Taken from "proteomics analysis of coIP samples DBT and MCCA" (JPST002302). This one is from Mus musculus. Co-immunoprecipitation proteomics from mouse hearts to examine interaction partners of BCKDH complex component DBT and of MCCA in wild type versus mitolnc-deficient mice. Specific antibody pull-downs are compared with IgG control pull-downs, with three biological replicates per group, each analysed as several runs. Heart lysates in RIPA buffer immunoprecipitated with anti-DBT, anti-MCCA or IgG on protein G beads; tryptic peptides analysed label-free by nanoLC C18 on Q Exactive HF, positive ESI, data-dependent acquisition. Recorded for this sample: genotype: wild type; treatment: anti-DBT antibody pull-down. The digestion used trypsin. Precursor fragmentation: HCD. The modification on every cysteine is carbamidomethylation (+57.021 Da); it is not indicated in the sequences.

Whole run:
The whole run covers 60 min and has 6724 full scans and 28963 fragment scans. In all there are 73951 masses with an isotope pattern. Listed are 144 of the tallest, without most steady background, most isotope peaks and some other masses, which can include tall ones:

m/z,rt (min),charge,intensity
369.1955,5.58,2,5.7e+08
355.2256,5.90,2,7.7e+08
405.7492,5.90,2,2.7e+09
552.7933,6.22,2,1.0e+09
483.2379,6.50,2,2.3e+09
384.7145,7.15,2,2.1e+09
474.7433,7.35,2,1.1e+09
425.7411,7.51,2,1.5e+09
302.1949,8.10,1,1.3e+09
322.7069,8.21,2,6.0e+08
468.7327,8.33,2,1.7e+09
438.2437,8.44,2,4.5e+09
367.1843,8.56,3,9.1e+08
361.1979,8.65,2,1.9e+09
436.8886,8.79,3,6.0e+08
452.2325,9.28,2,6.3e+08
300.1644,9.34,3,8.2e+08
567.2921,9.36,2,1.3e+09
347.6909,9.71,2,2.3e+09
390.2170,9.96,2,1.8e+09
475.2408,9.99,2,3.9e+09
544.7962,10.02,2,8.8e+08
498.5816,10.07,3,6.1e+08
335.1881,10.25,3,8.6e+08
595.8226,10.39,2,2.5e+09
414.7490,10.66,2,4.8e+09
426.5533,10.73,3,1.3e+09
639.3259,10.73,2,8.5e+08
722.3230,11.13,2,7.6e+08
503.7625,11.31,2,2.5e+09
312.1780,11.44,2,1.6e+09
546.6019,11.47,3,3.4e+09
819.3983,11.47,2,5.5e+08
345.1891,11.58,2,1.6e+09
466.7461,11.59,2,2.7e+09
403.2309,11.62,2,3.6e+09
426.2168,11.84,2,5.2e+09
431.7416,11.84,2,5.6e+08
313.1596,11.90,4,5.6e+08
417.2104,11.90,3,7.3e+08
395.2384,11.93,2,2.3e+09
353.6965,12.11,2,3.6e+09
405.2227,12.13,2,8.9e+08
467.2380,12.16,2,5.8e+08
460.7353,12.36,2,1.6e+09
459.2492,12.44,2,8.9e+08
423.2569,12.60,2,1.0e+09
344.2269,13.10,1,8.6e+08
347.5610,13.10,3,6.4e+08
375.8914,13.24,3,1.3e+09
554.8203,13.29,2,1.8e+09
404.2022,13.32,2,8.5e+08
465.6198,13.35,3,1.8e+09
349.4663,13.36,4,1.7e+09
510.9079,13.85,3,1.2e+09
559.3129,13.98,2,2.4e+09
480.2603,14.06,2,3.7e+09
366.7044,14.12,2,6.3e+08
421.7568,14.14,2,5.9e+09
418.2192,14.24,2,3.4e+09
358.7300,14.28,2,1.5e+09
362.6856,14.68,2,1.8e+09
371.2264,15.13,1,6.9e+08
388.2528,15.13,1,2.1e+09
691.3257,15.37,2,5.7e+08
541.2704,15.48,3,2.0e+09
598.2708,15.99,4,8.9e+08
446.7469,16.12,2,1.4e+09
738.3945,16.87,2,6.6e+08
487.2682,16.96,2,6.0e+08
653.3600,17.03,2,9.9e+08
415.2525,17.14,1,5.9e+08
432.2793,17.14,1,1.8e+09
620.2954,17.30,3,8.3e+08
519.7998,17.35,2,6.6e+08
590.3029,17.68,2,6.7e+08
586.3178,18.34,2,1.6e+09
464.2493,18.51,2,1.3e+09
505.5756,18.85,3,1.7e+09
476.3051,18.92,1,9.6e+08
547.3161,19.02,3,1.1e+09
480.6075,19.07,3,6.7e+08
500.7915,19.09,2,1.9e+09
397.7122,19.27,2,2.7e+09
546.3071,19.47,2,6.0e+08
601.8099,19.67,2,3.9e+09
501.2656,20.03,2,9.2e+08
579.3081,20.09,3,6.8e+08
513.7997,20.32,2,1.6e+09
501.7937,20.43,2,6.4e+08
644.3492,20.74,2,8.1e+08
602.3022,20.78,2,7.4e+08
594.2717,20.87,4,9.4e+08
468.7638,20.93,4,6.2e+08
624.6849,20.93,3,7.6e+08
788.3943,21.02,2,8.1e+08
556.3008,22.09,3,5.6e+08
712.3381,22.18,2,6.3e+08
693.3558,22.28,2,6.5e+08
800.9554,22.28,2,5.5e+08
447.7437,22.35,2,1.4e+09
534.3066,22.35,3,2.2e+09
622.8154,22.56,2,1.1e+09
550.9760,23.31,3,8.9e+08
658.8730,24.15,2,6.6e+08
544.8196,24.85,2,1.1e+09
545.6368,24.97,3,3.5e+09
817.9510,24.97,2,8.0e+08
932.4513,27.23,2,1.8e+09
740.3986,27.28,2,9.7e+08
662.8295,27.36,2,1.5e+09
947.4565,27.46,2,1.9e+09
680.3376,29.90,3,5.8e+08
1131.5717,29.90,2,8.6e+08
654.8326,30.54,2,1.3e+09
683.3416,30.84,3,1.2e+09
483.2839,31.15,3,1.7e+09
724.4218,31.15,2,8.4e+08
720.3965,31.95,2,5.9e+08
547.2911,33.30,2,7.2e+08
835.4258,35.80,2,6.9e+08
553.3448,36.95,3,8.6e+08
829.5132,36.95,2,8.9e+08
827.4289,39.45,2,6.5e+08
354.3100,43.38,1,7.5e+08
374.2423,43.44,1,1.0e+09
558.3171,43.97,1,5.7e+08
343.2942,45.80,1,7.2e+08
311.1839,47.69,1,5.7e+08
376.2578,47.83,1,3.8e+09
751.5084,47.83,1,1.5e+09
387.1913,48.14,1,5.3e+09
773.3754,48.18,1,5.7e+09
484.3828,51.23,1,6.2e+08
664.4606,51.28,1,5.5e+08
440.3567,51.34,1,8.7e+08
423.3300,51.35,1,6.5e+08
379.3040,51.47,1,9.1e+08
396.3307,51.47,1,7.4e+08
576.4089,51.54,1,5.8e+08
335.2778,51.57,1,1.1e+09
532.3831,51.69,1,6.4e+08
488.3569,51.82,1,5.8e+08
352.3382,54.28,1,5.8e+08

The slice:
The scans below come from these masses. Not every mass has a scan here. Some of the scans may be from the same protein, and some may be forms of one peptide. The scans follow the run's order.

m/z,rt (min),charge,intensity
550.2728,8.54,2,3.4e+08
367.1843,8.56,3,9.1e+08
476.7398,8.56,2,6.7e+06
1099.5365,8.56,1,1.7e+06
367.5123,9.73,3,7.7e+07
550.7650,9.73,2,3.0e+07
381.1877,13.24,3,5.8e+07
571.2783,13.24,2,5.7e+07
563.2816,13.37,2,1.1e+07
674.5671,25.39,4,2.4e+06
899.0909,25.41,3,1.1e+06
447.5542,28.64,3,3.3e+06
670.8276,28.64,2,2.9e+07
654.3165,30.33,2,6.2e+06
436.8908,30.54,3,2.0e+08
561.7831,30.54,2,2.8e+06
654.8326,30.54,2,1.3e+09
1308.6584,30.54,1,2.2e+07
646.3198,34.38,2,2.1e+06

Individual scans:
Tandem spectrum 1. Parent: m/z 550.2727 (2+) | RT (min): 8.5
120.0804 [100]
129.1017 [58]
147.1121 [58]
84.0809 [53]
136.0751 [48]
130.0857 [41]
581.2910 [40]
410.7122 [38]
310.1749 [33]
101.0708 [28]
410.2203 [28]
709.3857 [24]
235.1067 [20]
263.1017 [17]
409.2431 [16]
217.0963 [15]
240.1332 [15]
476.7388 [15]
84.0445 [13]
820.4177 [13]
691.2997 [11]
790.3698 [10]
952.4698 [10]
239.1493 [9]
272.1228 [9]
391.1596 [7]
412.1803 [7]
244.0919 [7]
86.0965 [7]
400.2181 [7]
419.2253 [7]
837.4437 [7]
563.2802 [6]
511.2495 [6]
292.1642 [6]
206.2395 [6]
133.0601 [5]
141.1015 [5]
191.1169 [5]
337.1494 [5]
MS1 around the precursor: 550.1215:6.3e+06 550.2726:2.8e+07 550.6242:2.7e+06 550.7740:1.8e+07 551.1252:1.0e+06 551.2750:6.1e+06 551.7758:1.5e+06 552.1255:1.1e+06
Best candidate: FDQKGDVYK
ID confidence: confident, 99%
Protein: Lipoamide acyltransferase component of branched-chain alpha-keto acid dehydrogenase complex, mitochondrial (Dbt, P53395)
Interpreted peaks: 84.04 [imm. Q-NH3]; 84.08 [imm. K-NH3]; 101.07 [imm. Q]; 120.08 [imm. F]; 129.10 [y_1-H2O]; 130.09 [y_1-NH3]; 136.08 [imm. Y]; 147.11 [y_1]; 235.11 [a_2]; 244.09 [internal DQ]; 263.10 [b_2]; 272.12 [internal GDV]; 292.16 [y_2-H2O]; 310.17 [y_2]; 337.15 [b_6-H2O²⁺]; 391.16 [b_3]; 400.22 [internal KGDV]; 409.24 [y_3]; 410.22 [y_7-H2O²⁺]; 410.71 [y_7-NH3²⁺]; 419.23 [y_7²⁺]; 476.74 [y_8²⁺]; 563.28 [y_5-H2O]; 581.29 [y_5]; 691.30 [b_6]; 709.39 [y_6]; 790.37 [b_7]; 820.42 [y_7-NH3]; 837.44 [y_7]; 952.47 [y_8]

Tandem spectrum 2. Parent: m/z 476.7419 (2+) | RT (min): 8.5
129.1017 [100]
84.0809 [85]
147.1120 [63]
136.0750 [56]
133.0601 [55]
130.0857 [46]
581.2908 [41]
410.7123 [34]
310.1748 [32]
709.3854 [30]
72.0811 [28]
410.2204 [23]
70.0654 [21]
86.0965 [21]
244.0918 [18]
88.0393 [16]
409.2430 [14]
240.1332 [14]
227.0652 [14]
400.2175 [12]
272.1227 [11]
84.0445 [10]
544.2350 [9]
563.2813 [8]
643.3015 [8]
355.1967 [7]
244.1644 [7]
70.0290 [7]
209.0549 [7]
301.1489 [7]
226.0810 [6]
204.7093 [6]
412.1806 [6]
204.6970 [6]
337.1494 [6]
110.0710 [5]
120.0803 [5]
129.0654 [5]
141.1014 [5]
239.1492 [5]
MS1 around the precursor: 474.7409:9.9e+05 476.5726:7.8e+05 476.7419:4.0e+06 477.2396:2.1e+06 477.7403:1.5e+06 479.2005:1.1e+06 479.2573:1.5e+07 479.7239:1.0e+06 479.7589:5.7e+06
Against scan 1, this peptide measures about 147.06 Da lighter. The two peak together, so the shorter may have broken off the longer in the ion source. Recurring here: that scan's y_1, y_2, y_3, y_5 and y_6. Shifted by that mass: scan 1's b_3 to 244.09 (b_2 here), b_6 to 544.24 (b_5 here), b_7 to 643.30 (b_6 here).
Best candidate: DQKGDVYK
ID confidence: probable, 90%
Protein: Lipoamide acyltransferase component of branched-chain alpha-keto acid dehydrogenase complex, mitochondrial (Dbt, P53395)
Interpreted peaks: 72.08 [imm. V]; 84.04 [imm. Q-NH3]; 84.08 [imm. K-NH3]; 88.04 [a_1]; 129.10 [y_1-H2O]; 130.09 [y_1-NH3]; 136.08 [imm. Y]; 147.11 [y_1]; 226.08 [b_2-H2O]; 227.07 [b_2-NH3]; 244.09 [b_2]; 272.12 [internal GDV]; 301.15 [internal KGD]; 310.17 [y_2]; 355.20 [y_6²⁺]; 400.22 [internal KGDV]; 409.24 [y_3]; 410.22 [y_7-H2O²⁺]; 410.71 [y_7-NH3²⁺]; 412.18 [b_4-NH3]; 544.24 [b_5]; 563.28 [y_5-H2O]; 581.29 [y_5]; 643.30 [b_6]; 709.39 [y_6]

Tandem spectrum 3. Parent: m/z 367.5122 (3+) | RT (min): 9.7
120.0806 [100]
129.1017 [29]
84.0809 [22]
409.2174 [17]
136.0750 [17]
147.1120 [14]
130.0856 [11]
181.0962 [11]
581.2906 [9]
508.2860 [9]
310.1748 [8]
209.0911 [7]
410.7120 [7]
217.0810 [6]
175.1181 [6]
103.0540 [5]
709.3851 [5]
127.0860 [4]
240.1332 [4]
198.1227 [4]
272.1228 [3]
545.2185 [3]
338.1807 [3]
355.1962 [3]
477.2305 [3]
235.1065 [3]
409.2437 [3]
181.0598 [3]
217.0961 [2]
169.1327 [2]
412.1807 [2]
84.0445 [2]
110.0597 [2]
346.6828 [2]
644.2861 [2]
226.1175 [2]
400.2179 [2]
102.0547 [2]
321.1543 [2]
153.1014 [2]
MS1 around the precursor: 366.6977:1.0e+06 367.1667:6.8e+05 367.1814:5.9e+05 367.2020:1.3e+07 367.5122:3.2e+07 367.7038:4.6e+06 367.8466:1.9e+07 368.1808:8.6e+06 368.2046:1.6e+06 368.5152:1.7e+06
Compared with scan 1, the neutral mass is about 0.98 Da heavier. The peaks in common include that scan's y_1, y_2, y_3, y_5 and y_6. Shifted by that mass, divided by the ion's charge: scan 1's y_8²⁺ to 477.23.
Best candidate: FDQ(+0.98)KGDVYK
ID confidence: probable, 95%
Protein: Lipoamide acyltransferase component of branched-chain alpha-keto acid dehydrogenase complex, mitochondrial (Dbt, P53395)
Interpreted peaks: 84.08 [imm. K-NH3]; 120.08 [imm. F]; 129.10 [y_1-H2O]; 130.09 [y_1-NH3]; 136.08 [imm. Y]; 147.11 [y_1]; 235.11 [a_2]; 272.12 [internal GDV]; 310.17 [y_2]; 346.68 [y_6-NH3²⁺]; 355.20 [y_6²⁺]; 400.22 [internal KGDV]; 409.24 [y_3]; 410.71 [y_7-H2O²⁺]; 477.23 [y_8²⁺]; 581.29 [y_5]; 709.39 [y_6]

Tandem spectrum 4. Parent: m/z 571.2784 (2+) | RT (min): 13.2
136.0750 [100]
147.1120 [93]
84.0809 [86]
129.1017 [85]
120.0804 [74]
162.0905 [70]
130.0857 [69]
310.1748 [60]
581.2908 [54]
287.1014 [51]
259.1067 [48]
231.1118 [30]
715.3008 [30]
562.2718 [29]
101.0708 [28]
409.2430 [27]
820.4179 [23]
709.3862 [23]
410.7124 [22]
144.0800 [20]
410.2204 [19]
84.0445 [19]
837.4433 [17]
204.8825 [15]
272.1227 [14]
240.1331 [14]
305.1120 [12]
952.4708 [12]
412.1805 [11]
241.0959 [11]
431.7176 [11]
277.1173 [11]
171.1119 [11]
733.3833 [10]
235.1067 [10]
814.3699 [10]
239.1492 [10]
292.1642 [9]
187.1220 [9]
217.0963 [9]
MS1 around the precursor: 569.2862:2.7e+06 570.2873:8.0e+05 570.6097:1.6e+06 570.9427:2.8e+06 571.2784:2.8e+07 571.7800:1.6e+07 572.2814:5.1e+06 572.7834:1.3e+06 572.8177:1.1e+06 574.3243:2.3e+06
Against scan 1, the neutral mass is about 42.01 Da heavier. The peaks in common include scan 1's y_1, y_2, y_3, y_5, y_6, y_7 and y_8. Shifted by that mass: scan 1's b_2 to 305.11.
Best candidate: (+42.01)-FDQKGDVYK
ID confidence: probable, 90%
Protein: Lipoamide acyltransferase component of branched-chain alpha-keto acid dehydrogenase complex, mitochondrial (Dbt, P53395)
Interpreted peaks: 84.04 [imm. Q-NH3]; 84.08 [imm. K-NH3]; 101.07 [imm. Q]; 120.08 [imm. F]; 129.10 [y_1-H2O]; 130.09 [y_1-NH3]; 136.08 [imm. Y]; 147.11 [y_1]; 162.09 [a_1]; 272.12 [internal GDV]; 277.12 [a_2]; 287.10 [b_2-H2O]; 292.16 [y_2-H2O]; 305.11 [b_2]; 310.17 [y_2]; 409.24 [y_3]; 410.22 [y_7-H2O²⁺]; 410.71 [y_7-NH3²⁺]; 562.27 [p-H2O²⁺]; 581.29 [y_5]; 709.39 [y_6]; 715.30 [b_6-H2O]; 814.37 [b_7-H2O]; 820.42 [y_7-NH3]; 837.44 [y_7]; 952.47 [y_8]

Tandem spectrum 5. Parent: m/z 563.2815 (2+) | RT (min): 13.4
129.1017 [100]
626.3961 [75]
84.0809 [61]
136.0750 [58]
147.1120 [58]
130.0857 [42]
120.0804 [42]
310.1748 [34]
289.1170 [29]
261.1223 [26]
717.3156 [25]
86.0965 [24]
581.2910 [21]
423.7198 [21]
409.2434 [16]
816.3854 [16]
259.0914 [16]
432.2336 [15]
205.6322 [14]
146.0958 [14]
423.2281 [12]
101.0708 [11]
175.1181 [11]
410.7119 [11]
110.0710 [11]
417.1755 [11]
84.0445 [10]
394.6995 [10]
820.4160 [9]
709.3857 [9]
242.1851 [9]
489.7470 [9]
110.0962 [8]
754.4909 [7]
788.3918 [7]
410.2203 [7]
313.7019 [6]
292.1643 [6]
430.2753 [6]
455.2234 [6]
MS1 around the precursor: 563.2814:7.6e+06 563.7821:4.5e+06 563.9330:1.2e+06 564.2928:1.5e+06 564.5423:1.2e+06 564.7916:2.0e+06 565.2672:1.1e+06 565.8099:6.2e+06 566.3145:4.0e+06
Compared with scan 1, the neutral mass is about 26.02 Da heavier. The peaks in common include that scan's y_1, y_2, y_3, y_5 and y_6. Moved by the same mass: scan 1's b_2 to 289.12, b_3 to 417.18, b_6 to 717.32, b_7 to 816.39.
Best candidate: (+26.02)-FDQKGDVYK
ID confidence: likely, 65%
Protein: Lipoamide acyltransferase component of branched-chain alpha-keto acid dehydrogenase complex, mitochondrial (Dbt, P53395), if the peptide is right
Interpreted peaks: 84.04 [imm. Q-NH3]; 84.08 [imm. K-NH3]; 101.07 [imm. Q]; 120.08 [imm. F]; 129.10 [y_1-H2O]; 130.09 [y_1-NH3]; 136.08 [imm. Y]; 146.10 [a_1]; 147.11 [y_1]; 261.12 [a_2]; 289.12 [b_2]; 292.16 [y_2-H2O]; 310.17 [y_2]; 409.24 [y_3]; 410.22 [y_7-H2O²⁺]; 410.71 [y_7-NH3²⁺]; 417.18 [b_3]; 581.29 [y_5]; 709.39 [y_6]; 717.32 [b_6]; 788.39 [a_7]; 816.39 [b_7]; 820.42 [y_7-NH3]

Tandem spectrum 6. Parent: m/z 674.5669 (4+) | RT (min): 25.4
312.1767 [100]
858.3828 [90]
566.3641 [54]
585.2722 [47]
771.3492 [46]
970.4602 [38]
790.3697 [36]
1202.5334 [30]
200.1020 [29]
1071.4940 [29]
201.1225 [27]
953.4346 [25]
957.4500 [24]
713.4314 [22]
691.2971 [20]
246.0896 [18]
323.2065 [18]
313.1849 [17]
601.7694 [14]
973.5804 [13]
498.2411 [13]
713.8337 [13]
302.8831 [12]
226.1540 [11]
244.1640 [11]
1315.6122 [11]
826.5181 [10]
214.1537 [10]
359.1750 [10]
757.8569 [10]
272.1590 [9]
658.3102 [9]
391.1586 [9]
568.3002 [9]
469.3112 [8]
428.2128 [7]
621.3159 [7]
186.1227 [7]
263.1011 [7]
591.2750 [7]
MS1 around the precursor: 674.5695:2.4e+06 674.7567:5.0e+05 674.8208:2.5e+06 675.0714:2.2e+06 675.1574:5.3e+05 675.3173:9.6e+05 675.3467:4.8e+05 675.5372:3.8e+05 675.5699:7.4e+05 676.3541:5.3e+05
Compared with scan 1, this peptide measures about 1595.71 Da heavier. The peaks in common include scan 1's b_2, b_3, b_6 and b_7.
Best candidate: FDQKGDVYK(+100.02)AQIMNVSWSADHR
ID confidence: probable, 90%
Protein: Lipoamide acyltransferase component of branched-chain alpha-keto acid dehydrogenase complex, mitochondrial (Dbt, P53395)
Interpreted peaks: 186.12 [internal KG]; 200.10 [internal AQ]; 246.09 [internal MN]; 263.10 [b_2]; 312.18 [y_2]; 313.18 [internal AQI]; 359.18 [internal IMN]; 391.16 [b_3]; 428.21 [internal K(+100.02)AQ]; 498.24 [y_4]; 585.27 [y_5]; 591.28 [b_9²⁺]; 601.77 [y_10²⁺]; 658.31 [y_11²⁺]; 691.30 [b_6]; 713.83 [y_12-NH3²⁺]; 757.86 [y_13²⁺]; 771.35 [y_6]; 790.37 [b_7]; 858.38 [y_7]; 953.43 [b_8]; 957.45 [y_8]; 1071.49 [y_9]; 1202.53 [y_10]; 1315.61 [y_11]

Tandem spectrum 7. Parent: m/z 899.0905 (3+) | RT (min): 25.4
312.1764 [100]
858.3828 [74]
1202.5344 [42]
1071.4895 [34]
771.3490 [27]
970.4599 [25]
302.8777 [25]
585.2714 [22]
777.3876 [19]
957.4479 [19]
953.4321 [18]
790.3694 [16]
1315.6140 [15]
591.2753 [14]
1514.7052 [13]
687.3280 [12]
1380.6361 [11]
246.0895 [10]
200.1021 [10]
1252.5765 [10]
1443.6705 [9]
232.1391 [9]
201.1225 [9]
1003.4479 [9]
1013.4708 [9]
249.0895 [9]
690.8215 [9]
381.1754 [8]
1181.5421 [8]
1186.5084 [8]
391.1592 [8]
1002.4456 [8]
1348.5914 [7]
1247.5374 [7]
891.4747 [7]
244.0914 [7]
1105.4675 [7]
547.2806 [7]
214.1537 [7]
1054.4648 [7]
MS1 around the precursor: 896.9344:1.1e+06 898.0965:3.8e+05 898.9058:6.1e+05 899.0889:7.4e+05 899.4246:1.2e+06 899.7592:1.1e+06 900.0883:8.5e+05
The same neutral mass as scan 6, in a different charge state and at about the same time. Shared peaks include scan 6's y_2, y_5, y_6, y_7, y_8, y_9, y_10 and y_11.
Best candidate: FDQKGDVYK(+100.02)AQIMNVSWSADHR
ID confidence: probable, 90%
Protein: Lipoamide acyltransferase component of branched-chain alpha-keto acid dehydrogenase complex, mitochondrial (Dbt, P53395)
Interpreted peaks: 200.10 [internal AQ]; 244.09 [internal DQ]; 246.09 [internal MN]; 312.18 [y_2]; 391.16 [b_3]; 585.27 [y_5]; 591.28 [b_9²⁺]; 690.82 [b_11²⁺]; 771.35 [y_6]; 790.37 [b_7]; 858.38 [y_7]; 953.43 [b_8]; 957.45 [y_8]; 1054.46 [y_9-NH3]; 1071.49 [y_9]; 1181.54 [b_9]; 1202.53 [y_10]; 1252.58 [b_10]; 1315.61 [y_11]; 1380.64 [b_11]; 1443.67 [y_12]; 1514.71 [y_13]

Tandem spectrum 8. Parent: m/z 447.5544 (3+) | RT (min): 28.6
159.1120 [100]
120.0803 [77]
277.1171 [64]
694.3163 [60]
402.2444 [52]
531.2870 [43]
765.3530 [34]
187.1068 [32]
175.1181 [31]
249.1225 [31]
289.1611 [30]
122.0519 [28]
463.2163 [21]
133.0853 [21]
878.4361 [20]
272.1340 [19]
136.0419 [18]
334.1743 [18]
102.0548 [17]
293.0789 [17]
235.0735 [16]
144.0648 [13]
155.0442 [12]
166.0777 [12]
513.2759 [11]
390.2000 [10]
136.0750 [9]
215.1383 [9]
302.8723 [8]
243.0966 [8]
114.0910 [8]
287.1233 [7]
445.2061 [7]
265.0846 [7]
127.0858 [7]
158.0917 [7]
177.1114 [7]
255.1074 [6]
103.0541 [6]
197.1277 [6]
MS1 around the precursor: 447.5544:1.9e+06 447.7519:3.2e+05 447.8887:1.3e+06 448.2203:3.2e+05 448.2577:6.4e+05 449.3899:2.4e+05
Best candidate: SVFEIAM(+31.99)ELNR
ID confidence: probable, 90%
Protein: Lipoamide acyltransferase component of branched-chain alpha-keto acid dehydrogenase complex, mitochondrial (Dbt, P53395)
Interpreted peaks: 102.05 [imm. E]; 120.08 [imm. F]; 158.09 [y_1-NH3]; 159.11 [a_2]; 175.12 [y_1]; 187.11 [b_2]; 235.07 [internal AM(+31.99)]; 249.12 [internal FE-CO]; 265.08 [internal M(+31.99)E-CO]; 272.13 [y_2-NH3]; 277.12 [internal FE]; 289.16 [y_2]; 293.08 [internal M(+31.99)E]; 334.17 [b_3]; 390.20 [internal FEI]; 402.24 [y_3]; 445.21 [b_4-H2O]; 463.22 [b_4]; 513.28 [y_4-H2O]; 531.29 [y_4]; 694.32 [y_5]; 765.35 [y_6]; 878.44 [y_7]

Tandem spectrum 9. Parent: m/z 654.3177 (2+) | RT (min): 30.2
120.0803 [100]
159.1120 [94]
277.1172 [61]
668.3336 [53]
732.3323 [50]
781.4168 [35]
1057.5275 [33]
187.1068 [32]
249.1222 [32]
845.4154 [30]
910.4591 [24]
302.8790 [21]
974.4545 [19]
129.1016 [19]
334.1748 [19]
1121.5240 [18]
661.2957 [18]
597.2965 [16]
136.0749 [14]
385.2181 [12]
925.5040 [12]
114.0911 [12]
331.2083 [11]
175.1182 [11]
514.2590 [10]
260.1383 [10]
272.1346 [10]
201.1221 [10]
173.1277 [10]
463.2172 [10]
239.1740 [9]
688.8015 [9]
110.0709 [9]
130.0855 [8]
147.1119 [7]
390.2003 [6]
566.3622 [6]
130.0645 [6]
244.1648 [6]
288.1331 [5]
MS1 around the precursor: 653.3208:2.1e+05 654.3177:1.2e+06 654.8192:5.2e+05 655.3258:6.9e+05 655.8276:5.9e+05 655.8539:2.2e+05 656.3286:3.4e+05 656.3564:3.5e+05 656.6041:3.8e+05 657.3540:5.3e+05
Compared with scan 8, this peptide measures about 33.02 Da lighter. Shared peaks include that scan's b_2, b_3, b_4 and y_1. Shifted by that mass: that scan's y_5 to 661.30, y_6 to 732.33, y_7 to 845.42.
Best candidate: SVFEIAM(+15.99)ELN(-17.03)R
ID confidence: likely, 75%
Protein: Lipoamide acyltransferase component of branched-chain alpha-keto acid dehydrogenase complex, mitochondrial (Dbt, P53395), if the peptide is right
Interpreted peaks: 120.08 [imm. F]; 159.11 [a_2]; 175.12 [y_1]; 187.11 [b_2]; 249.12 [internal FE-CO]; 272.13 [y_2]; 277.12 [internal FE]; 334.17 [b_3]; 385.22 [y_3]; 390.20 [internal FEI]; 463.22 [b_4]; 514.26 [y_4]; 597.30 [y_5-CH4SO]; 661.30 [y_5]; 668.33 [y_6-CH4SO]; 732.33 [y_6]; 781.42 [y_7-CH4SO]; 845.42 [y_7]; 910.46 [y_8-CH4SO]; 974.45 [y_8]; 1057.53 [y_9-CH4SO]; 1121.52 [y_9]

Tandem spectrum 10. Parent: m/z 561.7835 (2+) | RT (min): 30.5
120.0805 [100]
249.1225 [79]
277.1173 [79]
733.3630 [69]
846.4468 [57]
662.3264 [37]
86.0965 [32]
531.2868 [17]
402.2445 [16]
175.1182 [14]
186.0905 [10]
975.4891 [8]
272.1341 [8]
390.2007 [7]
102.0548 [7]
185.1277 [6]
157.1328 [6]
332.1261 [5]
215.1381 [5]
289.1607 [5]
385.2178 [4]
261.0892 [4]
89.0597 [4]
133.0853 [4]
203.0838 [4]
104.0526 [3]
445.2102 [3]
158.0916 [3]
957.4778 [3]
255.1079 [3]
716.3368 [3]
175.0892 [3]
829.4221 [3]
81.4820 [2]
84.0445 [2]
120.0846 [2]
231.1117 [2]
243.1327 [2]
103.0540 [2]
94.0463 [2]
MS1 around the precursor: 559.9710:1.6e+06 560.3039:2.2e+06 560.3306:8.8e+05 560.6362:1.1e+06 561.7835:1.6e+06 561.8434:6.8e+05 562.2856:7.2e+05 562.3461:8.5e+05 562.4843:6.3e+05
Relative to scan 8, this peptide measures about 218.09 Da lighter. The peaks in common include scan 8's y_1, y_2, y_3 and y_4.
Best candidate: FEIAMELNR
ID confidence: confident, 99%
Protein: Lipoamide acyltransferase component of branched-chain alpha-keto acid dehydrogenase complex, mitochondrial (Dbt, P53395)
Interpreted peaks: 84.04 [imm. E-H2O]; 86.10 [imm. L/I]; 102.05 [imm. E]; 104.05 [imm. M]; 120.08 [imm. F]; 157.13 [internal IA-CO]; 158.09 [y_1-NH3]; 175.09 [internal AM-CO]; 175.12 [y_1]; 185.13 [internal IA]; 203.08 [internal AM]; 215.14 [internal EI-CO]; 243.13 [internal EI]; 249.12 [a_2]; 261.09 [internal ME]; 272.13 [y_2-NH3]; 277.12 [b_2]; 289.16 [y_2]; 332.13 [internal AME]; 385.22 [y_3-NH3]; 390.20 [b_3]; 402.24 [y_3]; 445.21 [internal EIAM]; 531.29 [y_4]; 662.33 [y_5]; 716.34 [y_6-NH3]; 733.36 [y_6]; 829.42 [y_7-NH3]; 846.45 [y_7]; 957.48 [y_8-H2O]; 975.49 [y_8]

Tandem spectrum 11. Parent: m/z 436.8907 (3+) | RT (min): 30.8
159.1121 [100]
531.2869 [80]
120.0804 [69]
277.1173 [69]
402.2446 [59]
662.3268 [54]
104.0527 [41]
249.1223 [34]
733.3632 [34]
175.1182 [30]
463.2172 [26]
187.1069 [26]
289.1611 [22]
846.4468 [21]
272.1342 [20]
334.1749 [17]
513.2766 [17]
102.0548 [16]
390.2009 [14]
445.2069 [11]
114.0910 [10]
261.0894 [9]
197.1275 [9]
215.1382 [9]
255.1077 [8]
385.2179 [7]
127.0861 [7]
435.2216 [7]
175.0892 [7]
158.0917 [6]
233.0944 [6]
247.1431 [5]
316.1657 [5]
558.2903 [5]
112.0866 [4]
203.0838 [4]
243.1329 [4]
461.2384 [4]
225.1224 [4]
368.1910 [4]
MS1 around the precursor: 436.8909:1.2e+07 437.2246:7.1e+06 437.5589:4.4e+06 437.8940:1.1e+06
Against scan 8, this peptide measures about 31.99 Da lighter. Shared peaks include that scan's b_2, b_3, b_4, y_1, y_2, y_3 and y_4. Shifted by that mass: scan 8's y_5 to 662.33, y_6 to 733.36, y_7 to 846.45.
Best candidate: SVFEIAMELNR
ID confidence: confident, 99%
Protein: Lipoamide acyltransferase component of branched-chain alpha-keto acid dehydrogenase complex, mitochondrial (Dbt, P53395)
Interpreted peaks: 102.05 [imm. E]; 104.05 [imm. M]; 112.09 [imm. R-NH3]; 120.08 [imm. F]; 158.09 [y_1-NH3]; 159.11 [a_2]; 175.09 [internal AM-CO]; 175.12 [y_1]; 187.11 [b_2]; 203.08 [internal AM]; 215.14 [internal EI-CO]; 225.12 [internal EI-H2O]; 233.09 [internal ME-CO]; 243.13 [internal EI]; 247.14 [internal VF]; 249.12 [internal FE-CO]; 261.09 [internal ME]; 272.13 [y_2-NH3]; 277.12 [internal FE]; 289.16 [y_2]; 316.17 [b_3-H2O]; 334.17 [b_3]; 385.22 [y_3-NH3]; 390.20 [internal FEI]; 402.24 [y_3]; 435.22 [a_4]; 445.21 [b_4-H2O]; 461.24 [internal FEIA]; 463.22 [b_4]; 513.28 [y_4-H2O]; 531.29 [y_4]; 558.29 [b_5-H2O]; 662.33 [y_5]; 733.36 [y_6]; 846.45 [y_7]

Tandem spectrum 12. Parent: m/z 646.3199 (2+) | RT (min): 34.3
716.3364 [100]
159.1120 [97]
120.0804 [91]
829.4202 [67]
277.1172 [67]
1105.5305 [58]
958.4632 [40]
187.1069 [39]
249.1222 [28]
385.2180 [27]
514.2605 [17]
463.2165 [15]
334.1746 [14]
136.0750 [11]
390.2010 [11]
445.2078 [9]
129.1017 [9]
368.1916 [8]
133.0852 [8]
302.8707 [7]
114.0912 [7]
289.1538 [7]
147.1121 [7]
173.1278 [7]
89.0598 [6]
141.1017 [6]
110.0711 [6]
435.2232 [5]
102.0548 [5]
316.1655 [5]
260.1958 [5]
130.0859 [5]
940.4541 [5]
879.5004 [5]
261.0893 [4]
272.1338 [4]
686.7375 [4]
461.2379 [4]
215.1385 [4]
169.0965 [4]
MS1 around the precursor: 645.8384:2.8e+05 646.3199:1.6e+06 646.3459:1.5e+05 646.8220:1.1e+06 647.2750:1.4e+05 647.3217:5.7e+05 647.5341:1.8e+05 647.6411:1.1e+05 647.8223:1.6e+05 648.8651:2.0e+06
Compared with scan 11, the neutral mass is about 17.03 Da lighter. The peaks in common include scan 11's b_2, b_3 and b_4. Shifted by that mass: scan 11's y_2 to 272.13, y_3 to 385.22, y_4 to 514.26, y_6 to 716.34, y_7 to 829.42.
Best candidate: SVFEIAMELN(-17.03)R
ID confidence: likely, 70%
Protein: Lipoamide acyltransferase component of branched-chain alpha-keto acid dehydrogenase complex, mitochondrial (Dbt, P53395), if the peptide is right
Interpreted peaks: 102.05 [imm. E]; 120.08 [imm. F]; 159.11 [a_2]; 169.10 [b_2-H2O]; 187.11 [b_2]; 249.12 [internal FE-CO]; 261.09 [internal ME]; 272.13 [y_2]; 277.12 [internal FE]; 316.17 [b_3-H2O]; 334.17 [b_3]; 368.19 [y_3-NH3]; 385.22 [y_3]; 390.20 [internal FEI]; 435.22 [a_4]; 445.21 [b_4-H2O]; 461.24 [internal FEIA]; 463.22 [b_4]; 514.26 [y_4]; 716.34 [y_6]; 829.42 [y_7]; 940.45 [y_8-H2O]; 958.46 [y_8]; 1105.53 [y_9]

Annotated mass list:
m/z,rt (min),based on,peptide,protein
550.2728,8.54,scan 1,FDQKGDVYK,Dbt
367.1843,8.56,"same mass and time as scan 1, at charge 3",FDQKGDVYK,Dbt
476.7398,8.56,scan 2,DQKGDVYK,Dbt
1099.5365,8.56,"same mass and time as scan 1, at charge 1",FDQKGDVYK,Dbt
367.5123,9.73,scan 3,FDQ(+0.98)KGDVYK,Dbt
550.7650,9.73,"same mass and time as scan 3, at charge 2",FDQ(+0.98)KGDVYK,Dbt
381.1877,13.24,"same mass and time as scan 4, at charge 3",(+42.01)-FDQKGDVYK,Dbt
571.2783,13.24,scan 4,(+42.01)-FDQKGDVYK,Dbt
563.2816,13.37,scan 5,(+26.02)-FDQKGDVYK (uncertain),"Dbt, if the peptide is right"
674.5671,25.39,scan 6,FDQKGDVYK(+100.02)AQIMNVSWSADHR,Dbt
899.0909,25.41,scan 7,FDQKGDVYK(+100.02)AQIMNVSWSADHR,Dbt
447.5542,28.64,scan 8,SVFEIAM(+31.99)ELNR,Dbt
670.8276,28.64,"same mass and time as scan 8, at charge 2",SVFEIAM(+31.99)ELNR,Dbt
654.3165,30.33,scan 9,SVFEIAM(+15.99)ELN(-17.03)R (uncertain),"Dbt, if the peptide is right"
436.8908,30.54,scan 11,SVFEIAMELNR,Dbt
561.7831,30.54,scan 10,FEIAMELNR,Dbt
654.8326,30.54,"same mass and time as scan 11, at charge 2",SVFEIAMELNR,Dbt
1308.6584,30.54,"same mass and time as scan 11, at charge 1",SVFEIAMELNR,Dbt
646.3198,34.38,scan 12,SVFEIAMELN(-17.03)R (uncertain),"Dbt, if the peptide is right"

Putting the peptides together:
- Scans 1, 2, 3, 4, 6, 7, 8, 10 and 11: 5 peptides of Lipoamide acyltransferase component of branched-chain alpha-keto acid dehydrogenase complex, mitochondrial (Dbt, P53395). These scans cover residues 366-376 and 432-453 of its 482 residues. Scans 5, 9 and 12 may belong here too.